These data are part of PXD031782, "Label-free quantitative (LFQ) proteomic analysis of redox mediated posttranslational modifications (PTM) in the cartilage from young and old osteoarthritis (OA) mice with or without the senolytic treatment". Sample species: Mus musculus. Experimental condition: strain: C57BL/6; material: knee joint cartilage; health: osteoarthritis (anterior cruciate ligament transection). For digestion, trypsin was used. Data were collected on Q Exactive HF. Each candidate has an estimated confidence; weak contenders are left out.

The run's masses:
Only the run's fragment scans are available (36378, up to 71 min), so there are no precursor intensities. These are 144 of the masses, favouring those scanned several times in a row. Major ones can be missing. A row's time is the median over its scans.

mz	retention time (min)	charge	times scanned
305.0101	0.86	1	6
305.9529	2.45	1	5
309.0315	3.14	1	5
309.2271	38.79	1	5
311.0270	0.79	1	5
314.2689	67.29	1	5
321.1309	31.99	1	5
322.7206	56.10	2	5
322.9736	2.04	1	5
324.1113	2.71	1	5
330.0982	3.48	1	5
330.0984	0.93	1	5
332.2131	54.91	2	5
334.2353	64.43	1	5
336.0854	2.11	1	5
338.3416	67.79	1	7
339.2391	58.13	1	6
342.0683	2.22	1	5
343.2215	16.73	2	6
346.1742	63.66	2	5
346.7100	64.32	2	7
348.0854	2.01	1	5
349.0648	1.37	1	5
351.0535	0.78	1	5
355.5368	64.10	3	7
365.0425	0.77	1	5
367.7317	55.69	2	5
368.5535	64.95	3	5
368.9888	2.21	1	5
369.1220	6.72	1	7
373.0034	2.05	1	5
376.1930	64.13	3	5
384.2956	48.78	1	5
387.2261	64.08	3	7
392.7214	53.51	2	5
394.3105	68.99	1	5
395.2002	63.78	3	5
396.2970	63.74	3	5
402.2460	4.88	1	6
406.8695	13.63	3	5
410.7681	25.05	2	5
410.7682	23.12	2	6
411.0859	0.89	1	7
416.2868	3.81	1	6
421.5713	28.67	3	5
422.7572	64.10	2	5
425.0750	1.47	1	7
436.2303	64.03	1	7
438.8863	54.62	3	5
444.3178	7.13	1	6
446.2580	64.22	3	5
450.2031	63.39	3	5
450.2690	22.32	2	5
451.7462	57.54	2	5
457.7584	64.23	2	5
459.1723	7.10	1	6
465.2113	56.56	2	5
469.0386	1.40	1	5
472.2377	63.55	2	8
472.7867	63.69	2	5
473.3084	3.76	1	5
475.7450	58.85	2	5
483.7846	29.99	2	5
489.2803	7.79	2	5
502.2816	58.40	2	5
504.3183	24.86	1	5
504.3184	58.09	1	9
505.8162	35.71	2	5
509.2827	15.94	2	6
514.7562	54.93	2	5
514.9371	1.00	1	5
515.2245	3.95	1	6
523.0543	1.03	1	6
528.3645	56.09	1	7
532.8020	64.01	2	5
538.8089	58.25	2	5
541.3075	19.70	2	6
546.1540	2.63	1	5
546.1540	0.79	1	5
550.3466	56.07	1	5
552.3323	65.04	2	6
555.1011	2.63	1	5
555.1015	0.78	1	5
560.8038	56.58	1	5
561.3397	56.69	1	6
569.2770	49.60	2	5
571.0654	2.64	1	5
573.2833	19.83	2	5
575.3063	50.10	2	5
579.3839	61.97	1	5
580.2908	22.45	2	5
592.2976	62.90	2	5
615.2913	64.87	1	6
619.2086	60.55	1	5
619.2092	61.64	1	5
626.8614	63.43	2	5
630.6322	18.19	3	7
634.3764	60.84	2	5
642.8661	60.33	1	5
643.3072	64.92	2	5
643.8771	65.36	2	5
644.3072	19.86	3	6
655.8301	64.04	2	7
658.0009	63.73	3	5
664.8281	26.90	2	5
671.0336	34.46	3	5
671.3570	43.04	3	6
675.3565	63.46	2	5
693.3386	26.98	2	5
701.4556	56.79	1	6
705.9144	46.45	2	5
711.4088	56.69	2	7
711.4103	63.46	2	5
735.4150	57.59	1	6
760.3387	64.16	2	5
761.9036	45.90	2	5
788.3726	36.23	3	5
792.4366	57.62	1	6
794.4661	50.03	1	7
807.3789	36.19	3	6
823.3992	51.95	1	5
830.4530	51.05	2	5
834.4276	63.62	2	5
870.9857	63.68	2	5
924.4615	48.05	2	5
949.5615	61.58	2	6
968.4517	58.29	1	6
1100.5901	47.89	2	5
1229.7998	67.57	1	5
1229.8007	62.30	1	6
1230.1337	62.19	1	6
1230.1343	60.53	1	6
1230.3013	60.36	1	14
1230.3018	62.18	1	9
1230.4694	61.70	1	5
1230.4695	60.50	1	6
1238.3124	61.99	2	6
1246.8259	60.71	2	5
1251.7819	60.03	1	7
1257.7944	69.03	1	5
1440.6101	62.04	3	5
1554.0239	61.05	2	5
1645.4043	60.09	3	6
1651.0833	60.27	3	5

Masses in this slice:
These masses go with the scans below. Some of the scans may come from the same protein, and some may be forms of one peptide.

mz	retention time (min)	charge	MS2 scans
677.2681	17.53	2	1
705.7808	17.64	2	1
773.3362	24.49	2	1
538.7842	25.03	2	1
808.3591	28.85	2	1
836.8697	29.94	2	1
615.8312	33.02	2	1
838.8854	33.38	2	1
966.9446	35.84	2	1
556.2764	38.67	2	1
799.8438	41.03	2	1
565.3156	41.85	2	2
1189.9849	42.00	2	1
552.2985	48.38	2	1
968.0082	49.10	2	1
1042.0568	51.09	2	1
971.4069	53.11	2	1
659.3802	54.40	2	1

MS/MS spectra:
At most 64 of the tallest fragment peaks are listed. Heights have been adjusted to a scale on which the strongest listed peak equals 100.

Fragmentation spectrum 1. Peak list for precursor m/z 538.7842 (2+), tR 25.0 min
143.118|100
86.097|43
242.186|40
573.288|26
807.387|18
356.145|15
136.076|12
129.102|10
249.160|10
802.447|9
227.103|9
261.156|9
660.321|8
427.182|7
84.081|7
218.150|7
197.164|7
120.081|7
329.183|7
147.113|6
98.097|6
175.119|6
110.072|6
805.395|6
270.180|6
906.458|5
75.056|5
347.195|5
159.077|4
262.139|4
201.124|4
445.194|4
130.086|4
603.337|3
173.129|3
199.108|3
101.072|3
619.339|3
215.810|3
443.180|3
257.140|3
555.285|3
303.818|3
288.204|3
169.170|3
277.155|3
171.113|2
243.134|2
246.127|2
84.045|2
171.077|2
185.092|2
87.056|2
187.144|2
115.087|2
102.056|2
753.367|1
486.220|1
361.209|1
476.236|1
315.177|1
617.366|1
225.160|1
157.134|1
Labelled peaks: y1 at 147.113; y2 at 218.150; y3 at 347.195; y4 at 476.236; y5 at 573.288; y6 at 660.321; y7 at 807.387; y8 at 906.458; b1 at 171.113; b2 at 270.180; y1-H2O at 129.102; y1-NH3 at 130.086; y2-NH3 at 201.124; y3-H2O at 329.183; a1 at 143.118; a2 at 242.186; int. SP at 185.092; int. PE-CO at 199.108; int. PE at 227.103; int. PEE at 356.145; int. PEEA at 427.182; int. SPEE at 443.180; imm E-H2O at 84.045; imm K-NH3 at 84.081; imm L/I at 86.097; imm E at 102.056; imm F at 120.081
Best hit: (cam)-IVFSPEEAK
Probability correct: 0.90
From: Succinate--CoA ligase [ADP-forming] subunit beta, mitochondrial (Sucla2, Q9Z2I9)

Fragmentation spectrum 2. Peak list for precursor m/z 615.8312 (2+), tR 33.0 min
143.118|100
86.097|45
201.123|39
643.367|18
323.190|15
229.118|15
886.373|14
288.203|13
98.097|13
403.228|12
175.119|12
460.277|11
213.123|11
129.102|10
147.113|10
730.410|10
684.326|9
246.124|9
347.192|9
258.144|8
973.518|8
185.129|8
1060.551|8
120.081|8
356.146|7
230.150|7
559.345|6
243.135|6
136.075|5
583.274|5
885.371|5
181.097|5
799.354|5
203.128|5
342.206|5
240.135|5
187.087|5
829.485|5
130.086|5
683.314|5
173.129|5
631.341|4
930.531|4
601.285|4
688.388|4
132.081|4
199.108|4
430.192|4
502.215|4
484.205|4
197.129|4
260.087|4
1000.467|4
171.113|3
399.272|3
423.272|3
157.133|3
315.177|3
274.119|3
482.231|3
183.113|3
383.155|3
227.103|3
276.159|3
Labelled peaks: y1 at 147.113; y2 at 276.159; y3 at 347.192; y4 at 460.277; y5 at 559.345; y6 at 688.388; y9 at 973.518; y10 at 1060.551; b1 at 171.113; b2 at 258.144; b4 at 430.192; y1-H2O at 129.102; y1-NH3 at 130.086; b2-H2O at 240.135; a1 at 143.118; a2 at 230.150; int. LA-CO at 157.133; int. LA at 185.129; int. DL-CO at 201.123; int. DL at 229.118; int. LE at 243.135; int. SGD at 260.087; imm L/I at 86.097
Best hit: (cam)-ISGDLEVLAEK
Probability correct: 0.90
From: Acidic leucine-rich nuclear phosphoprotein 32 family member A (Anp32a, O35381) (or a close relative)

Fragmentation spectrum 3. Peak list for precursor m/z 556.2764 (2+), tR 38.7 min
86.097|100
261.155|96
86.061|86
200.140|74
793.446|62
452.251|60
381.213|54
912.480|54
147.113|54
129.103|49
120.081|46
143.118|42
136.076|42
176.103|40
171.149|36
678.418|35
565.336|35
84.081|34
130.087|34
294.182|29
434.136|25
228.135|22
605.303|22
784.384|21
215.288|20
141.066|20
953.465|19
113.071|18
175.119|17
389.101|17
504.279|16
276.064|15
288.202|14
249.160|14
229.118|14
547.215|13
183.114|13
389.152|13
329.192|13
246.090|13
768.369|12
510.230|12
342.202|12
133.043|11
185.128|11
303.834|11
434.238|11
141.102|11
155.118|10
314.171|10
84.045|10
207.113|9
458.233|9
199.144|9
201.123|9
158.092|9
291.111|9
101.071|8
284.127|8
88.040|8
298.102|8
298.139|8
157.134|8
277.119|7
Labelled peaks: y1 at 147.113; y2 at 294.182; y3 at 381.213; y4 at 452.251; y5 at 565.336; y6 at 678.418; y7 at 793.446; y8 at 953.465; b3 at 434.136; b4 at 547.215; y1-H2O at 129.103; y1-NH3 at 130.087; y4-H2O at 434.238; a2 at 291.111; int. DLL at 342.202; int. C(cam)DL at 389.152; imm K-NH3 at 84.081; imm L/I at 86.097; imm D at 88.040; imm F at 120.081; imm C(cam) at 133.043
Best hit: (cam)-TC(cam)DLLASFK
Probability correct: 0.90
From: Serpin B6 (Serpinb6, Q60854)

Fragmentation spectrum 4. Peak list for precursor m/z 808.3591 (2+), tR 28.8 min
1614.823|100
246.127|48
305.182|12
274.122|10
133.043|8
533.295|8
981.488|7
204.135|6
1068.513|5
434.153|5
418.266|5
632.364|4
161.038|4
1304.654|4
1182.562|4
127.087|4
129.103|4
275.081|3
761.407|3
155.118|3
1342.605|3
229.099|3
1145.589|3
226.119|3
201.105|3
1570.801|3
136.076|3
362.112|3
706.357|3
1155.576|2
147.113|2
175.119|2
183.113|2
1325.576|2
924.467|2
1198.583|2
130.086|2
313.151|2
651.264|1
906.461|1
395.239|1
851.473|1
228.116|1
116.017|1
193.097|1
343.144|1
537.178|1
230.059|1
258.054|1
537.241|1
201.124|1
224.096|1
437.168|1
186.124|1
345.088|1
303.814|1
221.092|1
Labelled peaks: y1 at 147.113; y2 at 204.135; y3 at 305.182; y4 at 418.266; y5 at 533.295; y6 at 632.364; y7 at 761.407; y8 at 924.467; y9 at 981.488; y10 at 1068.513; y11 at 1182.562; y12 at 1342.605; b2 at 274.122; b3 at 434.153; y1-H2O at 129.103; y1-NH3 at 130.086; y2-H2O at 186.124; y8-H2O at 906.461; y12-NH3 at 1325.576; a1 at 133.043; a2 at 246.127; int. GY-CO at 193.097; int. GY at 221.092; int. C(cam)N at 275.081; int. C(cam)NS at 362.112; int. SGYE at 437.168; imm Y at 136.076
Best hit: C(cam)IC(cam)NSGYEVDITGK
Probability correct: 0.99
From: Fibrillin-1 (Fbn1, Q61554)

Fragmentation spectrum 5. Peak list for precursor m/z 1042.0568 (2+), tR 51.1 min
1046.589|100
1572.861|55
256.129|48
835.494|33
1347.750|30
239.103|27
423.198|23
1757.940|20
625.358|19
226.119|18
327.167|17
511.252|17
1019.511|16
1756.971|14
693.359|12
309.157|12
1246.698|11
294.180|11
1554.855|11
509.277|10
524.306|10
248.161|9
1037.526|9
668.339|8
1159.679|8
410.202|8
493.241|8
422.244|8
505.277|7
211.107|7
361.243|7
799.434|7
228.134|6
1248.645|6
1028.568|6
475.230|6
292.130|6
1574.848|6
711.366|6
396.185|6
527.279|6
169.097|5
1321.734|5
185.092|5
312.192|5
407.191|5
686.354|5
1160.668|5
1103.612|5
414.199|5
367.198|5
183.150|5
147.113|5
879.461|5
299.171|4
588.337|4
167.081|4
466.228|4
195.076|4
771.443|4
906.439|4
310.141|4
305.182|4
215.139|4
Labelled peaks: y1 at 147.113; y2 at 248.161; y3 at 361.243; y4 at 524.306; y5 at 625.358; y7 at 835.494; y9 at 1046.589; y10 at 1159.679; y11 at 1246.698; y12 at 1347.750; y14 at 1572.861; b2 at 256.129; b3 at 327.167; b5 at 511.252; b10 at 1037.526; y9-H2O at 1028.568; y14-H2O at 1554.855; b3-H2O at 309.157; b5-H2O at 493.241; b9-H2O at 906.439; b10-H2O at 1019.511; a2 at 228.134; a3 at 299.171; int. PS-H2O at 167.081; int. PA at 169.097; int. PS at 185.092; int. IT at 215.139; int. PQ at 226.119; int. PIT-H2O at 294.180; int. PIT at 312.192; int. PSPQ at 410.202; int. SPQT at 414.199; int. PQTSL at 527.279; int. PITYL at 588.337; int. PNPITY at 686.354
Best hit: (cam)-TPAPSPQTSLPNPITYLTK
Probability correct: 0.30
From: NADH dehydrogenase [ubiquinone] 1 beta subcomplex subunit 10 (Ndufb10, Q9DCS9), if the peptide is right

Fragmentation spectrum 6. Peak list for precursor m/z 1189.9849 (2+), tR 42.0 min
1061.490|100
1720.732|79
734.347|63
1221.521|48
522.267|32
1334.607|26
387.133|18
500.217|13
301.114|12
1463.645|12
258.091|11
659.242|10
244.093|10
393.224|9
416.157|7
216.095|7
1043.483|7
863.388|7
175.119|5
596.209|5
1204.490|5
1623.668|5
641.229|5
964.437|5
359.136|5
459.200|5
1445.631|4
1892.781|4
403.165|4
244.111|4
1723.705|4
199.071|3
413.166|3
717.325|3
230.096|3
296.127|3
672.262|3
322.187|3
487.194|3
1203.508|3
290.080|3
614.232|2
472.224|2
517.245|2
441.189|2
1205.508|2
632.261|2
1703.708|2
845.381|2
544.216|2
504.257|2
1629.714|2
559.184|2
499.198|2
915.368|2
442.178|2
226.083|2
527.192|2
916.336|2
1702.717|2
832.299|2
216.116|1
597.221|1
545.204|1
Labelled peaks: y1 at 175.119; y2 at 322.187; y3 at 393.224; y4 at 522.267; y6 at 734.347; y7 at 863.388; y8 at 964.437; y9 at 1061.490; y10 at 1221.521; y11 at 1334.607; y12 at 1463.645; y13 at 1623.668; y14 at 1720.732; y16 at 1892.781; b2 at 244.093; b3 at 301.114; b4 at 487.194; b5 at 544.216; b6 at 659.242; y4-H2O at 504.257; y6-NH3 at 717.325; y7-H2O at 845.381; y9-H2O at 1043.483; y10-H2O at 1203.508; y10-NH3 at 1204.490; y12-H2O at 1445.631; y14-H2O at 1702.717; y14-NH3 at 1703.708; b2-H2O at 226.083; b6-H2O at 641.229; a2 at 216.095; a4 at 459.200; int. PC(cam)-CO at 230.096; int. PC(cam) at 258.091; int. C(cam)E at 290.080; int. WGD at 359.136; int. PC(cam)E at 387.133; int. C(cam)EL at 403.165; int. PDEA at 413.166; int. GWGD at 416.157; int. LC(cam)PT at 472.224; int. PC(cam)EL at 500.217
Best hit: (cam)-GEGWGDPC(cam)ELC(cam)PTEPDEAFR
Probability correct: 0.70
From: Fibrillin-1 (Fbn1, Q61554), if the peptide is right

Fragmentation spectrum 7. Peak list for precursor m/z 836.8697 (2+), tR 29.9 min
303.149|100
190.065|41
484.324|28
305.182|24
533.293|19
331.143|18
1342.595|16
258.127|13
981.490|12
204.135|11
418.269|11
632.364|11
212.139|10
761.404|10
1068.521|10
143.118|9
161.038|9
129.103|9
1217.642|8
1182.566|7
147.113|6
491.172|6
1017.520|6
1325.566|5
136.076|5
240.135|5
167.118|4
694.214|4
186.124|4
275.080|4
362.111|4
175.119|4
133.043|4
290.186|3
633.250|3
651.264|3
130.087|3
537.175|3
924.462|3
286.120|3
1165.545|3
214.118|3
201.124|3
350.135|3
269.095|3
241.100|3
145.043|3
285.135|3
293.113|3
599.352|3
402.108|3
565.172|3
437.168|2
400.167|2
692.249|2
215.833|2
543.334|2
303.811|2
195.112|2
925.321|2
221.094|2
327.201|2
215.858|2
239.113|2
Against scan 4, this peptide measures about 57.02 Da heavier. Recurring here: that scan's y5, y6, y7, y8, y9, y10, y11 and y12. Moved by the same mass: scan 4's b2 to 331.143, b3 to 491.172.
Labelled peaks: y1 at 147.113; y2 at 204.135; y3 at 305.182; y4 at 418.269; y5 at 533.293; y6 at 632.364; y7 at 761.404; y8 at 924.462; y9 at 981.490; y10 at 1068.521; y11 at 1182.566; y12 at 1342.595; b2 at 331.143; b3 at 491.172; b5 at 692.249; y1-H2O at 129.103; y1-NH3 at 130.087; y2-H2O at 186.124; y11-NH3 at 1165.545; y12-NH3 at 1325.566; a1 at 190.065; a2 at 303.149; int. GY at 221.094; int. C(cam)N at 275.080; int. YE at 293.113; int. GYE at 350.135; int. C(cam)NS at 362.111; int. SGYE at 437.168; imm C(cam) at 133.043; imm Y at 136.076
Best hit: (cam)-C(cam)IC(cam)NSGYEVDITGK
Probability correct: 0.55
From: Fibrillin-1 (Fbn1, Q61554), if the peptide is right

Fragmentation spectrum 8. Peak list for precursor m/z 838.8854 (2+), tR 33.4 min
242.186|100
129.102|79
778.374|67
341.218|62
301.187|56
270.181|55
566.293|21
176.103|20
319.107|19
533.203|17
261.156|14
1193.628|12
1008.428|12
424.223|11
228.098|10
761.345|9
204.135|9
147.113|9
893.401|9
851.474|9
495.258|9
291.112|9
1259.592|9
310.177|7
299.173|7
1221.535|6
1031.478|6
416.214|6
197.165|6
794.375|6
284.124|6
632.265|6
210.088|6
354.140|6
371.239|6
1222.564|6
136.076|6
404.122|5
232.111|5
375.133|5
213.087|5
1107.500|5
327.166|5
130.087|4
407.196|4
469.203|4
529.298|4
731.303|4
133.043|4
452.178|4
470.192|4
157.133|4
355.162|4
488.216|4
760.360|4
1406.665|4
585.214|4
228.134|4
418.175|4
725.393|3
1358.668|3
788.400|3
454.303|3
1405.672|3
Labelled peaks: y1 at 147.113; y2 at 204.135; y3 at 301.187; y4 at 416.214; y5 at 529.298; y7 at 788.400; y9 at 1031.478; y11 at 1259.592; y12 at 1358.668; b2 at 319.107; b3 at 418.175; b4 at 533.203; y1-H2O at 129.102; y1-NH3 at 130.087; a2 at 291.112; imm C(cam) at 133.043
Best hit: (cam)-TC(cam)VDINEC(cam)VLDPGK
Probability correct: 0.85
From: Fibrillin-1 (Fbn1, Q61554)

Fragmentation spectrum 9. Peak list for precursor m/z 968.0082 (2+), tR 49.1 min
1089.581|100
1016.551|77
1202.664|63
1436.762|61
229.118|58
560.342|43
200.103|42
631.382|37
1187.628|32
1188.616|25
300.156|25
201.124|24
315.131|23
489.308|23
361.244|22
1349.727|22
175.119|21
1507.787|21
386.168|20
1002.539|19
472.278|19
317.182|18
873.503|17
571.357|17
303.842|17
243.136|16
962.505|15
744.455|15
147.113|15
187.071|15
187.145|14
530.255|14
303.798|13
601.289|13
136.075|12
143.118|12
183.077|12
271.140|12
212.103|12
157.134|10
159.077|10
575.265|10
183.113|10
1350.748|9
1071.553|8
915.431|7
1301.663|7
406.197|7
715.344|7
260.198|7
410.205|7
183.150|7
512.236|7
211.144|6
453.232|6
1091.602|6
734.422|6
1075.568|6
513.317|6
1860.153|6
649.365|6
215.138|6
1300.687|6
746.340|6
Labelled peaks: y1 at 147.113; y2 at 260.198; y3 at 361.244; y4 at 489.308; y5 at 560.342; y6 at 631.382; y7 at 744.455; y8 at 873.503; y9 at 1002.539; y10 at 1089.581; y11 at 1202.664; y12 at 1349.727; y13 at 1436.762; y14 at 1507.787; b2 at 229.118; b3 at 300.156; y4-NH3 at 472.278; y10-H2O at 1071.553; b4-H2O at 410.205; b7-H2O at 715.344; a2 at 201.124; int. AS at 159.077; int. DA at 187.071; int. TI-CO at 187.145; int. AQ at 200.103; int. TI at 215.138; int. EL at 243.136; int. AQA at 271.140; int. DAQ at 315.131; int. DAQA at 386.168
Best hit: LDAQASFLSEELAAQTIK
Probability correct: 0.99
From: Inter-alpha-trypsin inhibitor heavy chain H1 (Itih1, Q61702)

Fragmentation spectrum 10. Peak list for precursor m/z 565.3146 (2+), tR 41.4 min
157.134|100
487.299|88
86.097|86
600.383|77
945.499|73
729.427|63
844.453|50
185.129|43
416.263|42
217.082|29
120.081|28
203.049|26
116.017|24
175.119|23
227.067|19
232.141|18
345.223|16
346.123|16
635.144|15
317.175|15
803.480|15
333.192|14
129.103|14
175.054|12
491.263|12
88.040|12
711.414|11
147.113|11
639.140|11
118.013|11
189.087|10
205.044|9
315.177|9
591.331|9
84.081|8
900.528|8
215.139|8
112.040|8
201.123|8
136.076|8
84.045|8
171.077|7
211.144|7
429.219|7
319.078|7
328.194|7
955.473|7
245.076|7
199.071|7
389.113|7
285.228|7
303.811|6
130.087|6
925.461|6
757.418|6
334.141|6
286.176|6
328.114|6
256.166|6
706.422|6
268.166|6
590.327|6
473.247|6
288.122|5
Labelled peaks: y1 at 175.119; y2 at 232.141; y3 at 345.223; y4 at 416.263; y5 at 487.299; y6 at 600.383; y7 at 729.427; y8 at 844.453; y9 at 945.499; b2 at 185.129; b3 at 286.176; y3-NH3 at 328.194; y7-H2O at 711.414; b3-H2O at 268.166; a2 at 157.134; int. TD-CO at 189.087; int. TD-H2O at 199.071; int. LT at 215.139; int. TD at 217.082; int. DE-H2O at 227.067; int. DE at 245.076; int. LAA at 256.166; int. TDE-H2O at 328.114; int. TDE at 346.123; imm E-H2O at 84.045; imm L/I at 86.097; imm D at 88.040
Best hit: ALTDELAALGR
Probability correct: 0.99
From: Estradiol 17-beta-dehydrogenase 11 (Hsd17b11, Q9EQ06)

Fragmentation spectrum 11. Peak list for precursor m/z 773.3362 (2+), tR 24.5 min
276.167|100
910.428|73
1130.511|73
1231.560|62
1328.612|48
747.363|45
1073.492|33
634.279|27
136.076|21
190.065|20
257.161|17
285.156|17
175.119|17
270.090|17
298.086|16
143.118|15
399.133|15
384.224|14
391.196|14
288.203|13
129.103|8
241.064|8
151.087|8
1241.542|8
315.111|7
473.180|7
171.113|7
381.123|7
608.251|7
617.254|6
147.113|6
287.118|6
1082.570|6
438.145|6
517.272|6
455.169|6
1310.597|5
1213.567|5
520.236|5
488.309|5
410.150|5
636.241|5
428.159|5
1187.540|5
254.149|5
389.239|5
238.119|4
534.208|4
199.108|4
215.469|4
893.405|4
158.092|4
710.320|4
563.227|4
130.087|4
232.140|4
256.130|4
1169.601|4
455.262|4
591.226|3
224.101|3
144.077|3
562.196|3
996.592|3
Labelled peaks: y1 at 175.119; y2 at 276.167; y3 at 391.196; y4 at 520.236; y5 at 634.279; y6 at 747.363; y7 at 910.428; y8 at 1073.492; y9 at 1130.511; y10 at 1231.560; y11 at 1328.612; b2 at 315.111; b4 at 473.180; b5 at 636.241; y1-NH3 at 158.092; y5-NH3 at 617.254; y7-NH3 at 893.405; y11-H2O at 1310.597; b4-H2O at 455.169; a1 at 190.065; a2 at 287.118; a5 at 608.251; int. PT-CO at 171.113; int. PT at 199.108; int. PTG-H2O at 238.119; int. PTG at 256.130; imm Y at 136.076
Best hit: (cam)-C(cam)PTGYYLNEDTR
Probability correct: 0.90
From: Fibrillin-1 (Fbn1, Q61554)

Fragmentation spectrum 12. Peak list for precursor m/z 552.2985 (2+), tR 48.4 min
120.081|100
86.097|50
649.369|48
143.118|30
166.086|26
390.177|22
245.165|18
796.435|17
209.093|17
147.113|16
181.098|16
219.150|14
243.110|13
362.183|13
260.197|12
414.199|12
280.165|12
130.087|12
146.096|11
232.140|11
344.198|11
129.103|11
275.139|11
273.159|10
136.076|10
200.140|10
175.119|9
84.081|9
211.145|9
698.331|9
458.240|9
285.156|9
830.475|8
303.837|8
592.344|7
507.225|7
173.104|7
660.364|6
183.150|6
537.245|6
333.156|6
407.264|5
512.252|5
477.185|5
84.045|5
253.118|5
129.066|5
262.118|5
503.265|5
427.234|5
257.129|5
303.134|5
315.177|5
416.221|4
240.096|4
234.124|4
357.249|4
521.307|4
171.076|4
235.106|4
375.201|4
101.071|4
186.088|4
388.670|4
Labelled peaks: y1 at 147.113; y2 at 260.197; y3 at 407.264; y4 at 521.307; y5 at 592.344; y6 at 649.369; y7 at 796.435; b2 at 209.093; b5 at 512.252; y1-H2O at 129.103; y1-NH3 at 130.087; a1 at 84.045; a2 at 181.098; a3 at 280.165; int. GA at 129.066; int. AN at 186.088; int. NF-CO at 234.124; int. GAN at 243.110; int. NF at 262.118; int. ANF at 333.156; int. PVF at 344.198; int. NFI at 375.201; int. FGAN at 390.177; imm K-NH3 at 84.081; imm L/I at 86.097; imm Q at 101.071; imm F at 120.081
Best hit: (pyro)-QPVFGANFIK
Probability correct: 0.99
From: WW domain-binding protein 2 (Wbp2, P97765)

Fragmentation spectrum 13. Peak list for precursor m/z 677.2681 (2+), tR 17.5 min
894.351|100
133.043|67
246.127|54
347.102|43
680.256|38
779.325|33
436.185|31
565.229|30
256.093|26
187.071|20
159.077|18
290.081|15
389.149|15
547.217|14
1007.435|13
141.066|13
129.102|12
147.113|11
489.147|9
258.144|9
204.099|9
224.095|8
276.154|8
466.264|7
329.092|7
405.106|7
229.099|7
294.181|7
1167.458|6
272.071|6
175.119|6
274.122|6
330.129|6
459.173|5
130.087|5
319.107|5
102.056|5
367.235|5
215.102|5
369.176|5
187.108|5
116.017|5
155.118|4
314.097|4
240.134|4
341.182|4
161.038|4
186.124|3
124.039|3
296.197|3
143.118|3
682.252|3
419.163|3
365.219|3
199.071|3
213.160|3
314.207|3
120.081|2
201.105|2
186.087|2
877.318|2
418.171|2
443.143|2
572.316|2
Labelled peaks: y1 at 147.113; y2 at 276.154; y3 at 436.185; y4 at 565.229; y5 at 680.256; y6 at 779.325; y7 at 894.351; y8 at 1007.435; y9 at 1167.458; b2 at 187.071; b3 at 347.102; y1-H2O at 129.102; y1-NH3 at 130.087; y2-H2O at 258.144; y3-H2O at 418.171; y3-NH3 at 419.163; y4-H2O at 547.217; y7-NH3 at 877.318; b3-H2O at 329.092; a2 at 159.077; a3 at 319.107; int. DV-CO at 187.108; int. DV at 215.102; int. C(cam)I-CO at 246.127; int. EC(cam)-H2O at 272.071; int. C(cam)I at 274.122; int. EC(cam) at 290.081; int. DVD at 330.129; int. C(cam)ID at 389.149; int. DEC(cam) at 405.106; int. DVDE at 459.173; imm E at 102.056; imm C(cam) at 133.043
Best hit: GEC(cam)IDVDEC(cam)EK
Probability correct: 0.99
From: Fibrillin-1 (Fbn1, Q61554)

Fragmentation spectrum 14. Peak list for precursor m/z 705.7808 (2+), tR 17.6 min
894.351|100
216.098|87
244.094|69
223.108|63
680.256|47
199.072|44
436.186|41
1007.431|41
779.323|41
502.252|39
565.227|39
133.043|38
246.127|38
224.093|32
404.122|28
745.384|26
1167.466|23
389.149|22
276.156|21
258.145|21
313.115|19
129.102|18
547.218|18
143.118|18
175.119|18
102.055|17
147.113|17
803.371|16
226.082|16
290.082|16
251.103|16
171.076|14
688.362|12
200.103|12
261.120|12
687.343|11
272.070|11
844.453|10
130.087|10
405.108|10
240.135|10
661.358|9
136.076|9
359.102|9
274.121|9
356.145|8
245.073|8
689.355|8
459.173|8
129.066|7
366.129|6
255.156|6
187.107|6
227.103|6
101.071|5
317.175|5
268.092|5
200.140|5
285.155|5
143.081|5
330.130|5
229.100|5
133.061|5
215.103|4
Against scan 13, the neutral mass is about 57.03 Da heavier. The peaks in common include scan 13's y2, y3, y4, y5, y6, y7, y8 and y9. Moved by the same mass: that scan's b2 to 244.094, b3 to 404.122.
Labelled peaks: y1 at 147.113; y2 at 276.156; y3 at 436.186; y4 at 565.227; y5 at 680.256; y6 at 779.323; y7 at 894.351; y8 at 1007.431; y9 at 1167.466; b2 at 244.094; b3 at 404.122; y1-H2O at 129.102; y1-NH3 at 130.087; y2-H2O at 258.145; y4-H2O at 547.218; b2-H2O at 226.082; a2 at 216.098; int. DV-CO at 187.107; int. DV at 215.103; int. C(cam)I-CO at 246.127; int. EC(cam)-H2O at 272.070; int. C(cam)I at 274.121; int. EC(cam) at 290.082; int. DVD at 330.130; int. C(cam)ID at 389.149; int. DEC(cam) at 405.108; int. DVDE at 459.173; imm E at 102.055; imm C(cam) at 133.043
Best hit: (cam)-GEC(cam)IDVDEC(cam)EK
Probability correct: 0.65
Runners-up: GE(cam)C(cam)IDVDEC(cam)EK (confidence 0.05)
These differ only in where the modification sits.
From: Fibrillin-1 (Fbn1, Q61554), if the peptide is right

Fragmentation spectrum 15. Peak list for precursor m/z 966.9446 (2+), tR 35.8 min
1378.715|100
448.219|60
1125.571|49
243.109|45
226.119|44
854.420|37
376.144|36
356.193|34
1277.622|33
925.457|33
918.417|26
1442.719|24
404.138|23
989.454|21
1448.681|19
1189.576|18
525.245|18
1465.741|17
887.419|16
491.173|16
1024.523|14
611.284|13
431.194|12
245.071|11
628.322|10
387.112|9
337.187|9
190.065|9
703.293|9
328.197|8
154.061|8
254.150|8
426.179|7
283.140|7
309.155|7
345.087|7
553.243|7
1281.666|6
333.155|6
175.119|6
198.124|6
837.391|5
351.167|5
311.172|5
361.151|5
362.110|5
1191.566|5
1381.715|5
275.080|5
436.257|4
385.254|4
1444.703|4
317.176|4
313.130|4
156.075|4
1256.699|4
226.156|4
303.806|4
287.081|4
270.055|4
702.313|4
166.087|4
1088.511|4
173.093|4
Labelled peaks: y1 at 175.119; y3 at 385.254; y7 at 918.417; y8 at 989.454; y9 at 1088.511; y10 at 1189.576; y13 at 1442.719; b2 at 404.138; b3 at 491.173; y5-CH4SO at 628.322; y7-CH4SO at 854.420; y8-CH4SO at 925.457; y9-CH4SO at 1024.523; y10-CH4SO at 1125.571; y12-CH4SO at 1281.666; y13-CH4SO at 1378.715; y14-CH4SO at 1465.741; a1 at 190.065; a2 at 376.144
Best hit: (cam)-C(cam)WSPGVTVAPEM(ox)C(cam)PIR
Probability correct: 0.65
Runners-up: (cam)-C(cam)WSPGVTVAP(ox)EMC(cam)PIR (confidence 0.10)
These differ only in where the modification sits.
From: Fibrillin-1 (Fbn1, Q61554), if the peptide is right

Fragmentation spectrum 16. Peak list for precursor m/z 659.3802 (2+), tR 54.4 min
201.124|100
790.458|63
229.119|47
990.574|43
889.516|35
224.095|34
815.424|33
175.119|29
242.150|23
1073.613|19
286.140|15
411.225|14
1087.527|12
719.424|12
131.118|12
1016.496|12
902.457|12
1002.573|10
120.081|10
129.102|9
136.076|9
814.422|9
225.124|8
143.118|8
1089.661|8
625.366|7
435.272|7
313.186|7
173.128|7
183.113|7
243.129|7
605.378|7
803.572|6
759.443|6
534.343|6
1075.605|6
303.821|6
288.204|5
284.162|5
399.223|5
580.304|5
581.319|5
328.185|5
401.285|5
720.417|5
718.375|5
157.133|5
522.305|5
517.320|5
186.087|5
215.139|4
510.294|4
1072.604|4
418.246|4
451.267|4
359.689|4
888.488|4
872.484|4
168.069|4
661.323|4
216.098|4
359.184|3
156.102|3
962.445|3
Labelled peaks: y1 at 175.119; y2 at 288.204; y3 at 435.272; y4 at 534.343; y5 at 605.378; y6 at 719.424; y7 at 790.458; y9 at 990.574; b2 at 229.119; b3 at 328.185; y3-NH3 at 418.246; y4-NH3 at 517.320; b4-H2O at 411.225; b5-H2O at 510.294; a2 at 201.124; int. AN at 186.087; imm F at 120.081
Best hit: DIVTVANAVFLR
Probability correct: 0.99
From: Glia-derived nexin (Serpine2, Q07235)

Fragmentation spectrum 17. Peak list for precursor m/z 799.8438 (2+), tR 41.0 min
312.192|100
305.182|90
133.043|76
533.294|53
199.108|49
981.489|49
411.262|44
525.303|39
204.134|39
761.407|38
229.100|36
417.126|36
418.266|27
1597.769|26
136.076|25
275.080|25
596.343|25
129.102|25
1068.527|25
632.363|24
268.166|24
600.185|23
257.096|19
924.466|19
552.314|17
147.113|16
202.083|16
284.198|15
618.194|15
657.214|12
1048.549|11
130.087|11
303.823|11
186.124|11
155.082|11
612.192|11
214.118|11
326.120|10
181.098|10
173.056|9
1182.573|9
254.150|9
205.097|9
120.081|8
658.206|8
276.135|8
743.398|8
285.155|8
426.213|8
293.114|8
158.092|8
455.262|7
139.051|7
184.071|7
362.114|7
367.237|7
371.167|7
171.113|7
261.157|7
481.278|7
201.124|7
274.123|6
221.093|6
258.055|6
Labelled peaks: no assignments
Best hit: no reliable match

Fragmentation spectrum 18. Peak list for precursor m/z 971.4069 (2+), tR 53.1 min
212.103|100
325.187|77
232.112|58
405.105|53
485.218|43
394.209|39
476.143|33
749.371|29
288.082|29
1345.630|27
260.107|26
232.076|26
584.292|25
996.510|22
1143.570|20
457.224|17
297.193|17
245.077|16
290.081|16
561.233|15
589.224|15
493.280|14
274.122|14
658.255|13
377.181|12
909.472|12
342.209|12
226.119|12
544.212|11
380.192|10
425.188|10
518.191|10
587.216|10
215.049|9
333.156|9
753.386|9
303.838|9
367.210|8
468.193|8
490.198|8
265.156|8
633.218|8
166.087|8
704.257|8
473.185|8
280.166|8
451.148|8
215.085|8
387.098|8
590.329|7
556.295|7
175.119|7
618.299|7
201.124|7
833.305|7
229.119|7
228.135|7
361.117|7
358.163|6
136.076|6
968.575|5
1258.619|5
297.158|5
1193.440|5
Labelled peaks: y1 at 166.087; y2 at 265.156; y3 at 425.188; y6 at 749.371; b2 at 232.076; b3 at 361.117; b4 at 476.143; b5 at 589.224; b6 at 704.257; b7 at 833.305; b10 at 1193.440; a5 at 561.233
Best hit: AC(cam)EDIDEC(cam)SLPNIC(cam)VF
Probability correct: 0.90
From: Fibrillin-1 (Fbn1, Q61554)

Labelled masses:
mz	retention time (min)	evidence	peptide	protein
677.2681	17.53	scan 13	GEC(cam)IDVDEC(cam)EK	Fbn1
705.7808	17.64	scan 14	(cam)-GEC(cam)IDVDEC(cam)EK (uncertain)	Fbn1, if the peptide is right
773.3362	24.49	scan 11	(cam)-C(cam)PTGYYLNEDTR	Fbn1
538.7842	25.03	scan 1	(cam)-IVFSPEEAK	Sucla2
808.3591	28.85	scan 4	C(cam)IC(cam)NSGYEVDITGK	Fbn1
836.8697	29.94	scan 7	(cam)-C(cam)IC(cam)NSGYEVDITGK (uncertain)	Fbn1, if the peptide is right
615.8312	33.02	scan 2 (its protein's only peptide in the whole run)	(cam)-ISGDLEVLAEK	Anp32a (or a close relative) (rests on one peptide)
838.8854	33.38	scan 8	(cam)-TC(cam)VDINEC(cam)VLDPGK	Fbn1
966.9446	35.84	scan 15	(cam)-C(cam)WSPGVTVAPEM(ox)C(cam)PIR (uncertain)	Fbn1, if the peptide is right
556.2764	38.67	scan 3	(cam)-TC(cam)DLLASFK	Serpinb6
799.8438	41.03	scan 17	unknown	-
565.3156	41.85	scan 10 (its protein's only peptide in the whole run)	ALTDELAALGR	Hsd17b11 (rests on one peptide)
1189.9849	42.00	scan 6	(cam)-GEGWGDPC(cam)ELC(cam)PTEPDEAFR (uncertain)	Fbn1, if the peptide is right
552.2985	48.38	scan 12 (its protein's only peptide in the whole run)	(pyro)-QPVFGANFIK	Wbp2 (rests on one peptide)
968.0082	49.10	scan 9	LDAQASFLSEELAAQTIK	Itih1
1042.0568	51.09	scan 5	(cam)-TPAPSPQTSLPNPITYLTK (only a guess)	Ndufb10, if the peptide is right
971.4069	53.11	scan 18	AC(cam)EDIDEC(cam)SLPNIC(cam)VF	Fbn1
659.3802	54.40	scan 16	DIVTVANAVFLR	Serpine2

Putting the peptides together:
- Scans 4, 8, 11, 13 and 18: 5 peptides of Fibrillin-1 (Fbn1, Q61554). These scans cover residues 488-498, 750-763, 1445-1460, 1635-1646 and 1972-1985 of its 2873 residues. Scans 6, 7, 14 and 15 may belong here too.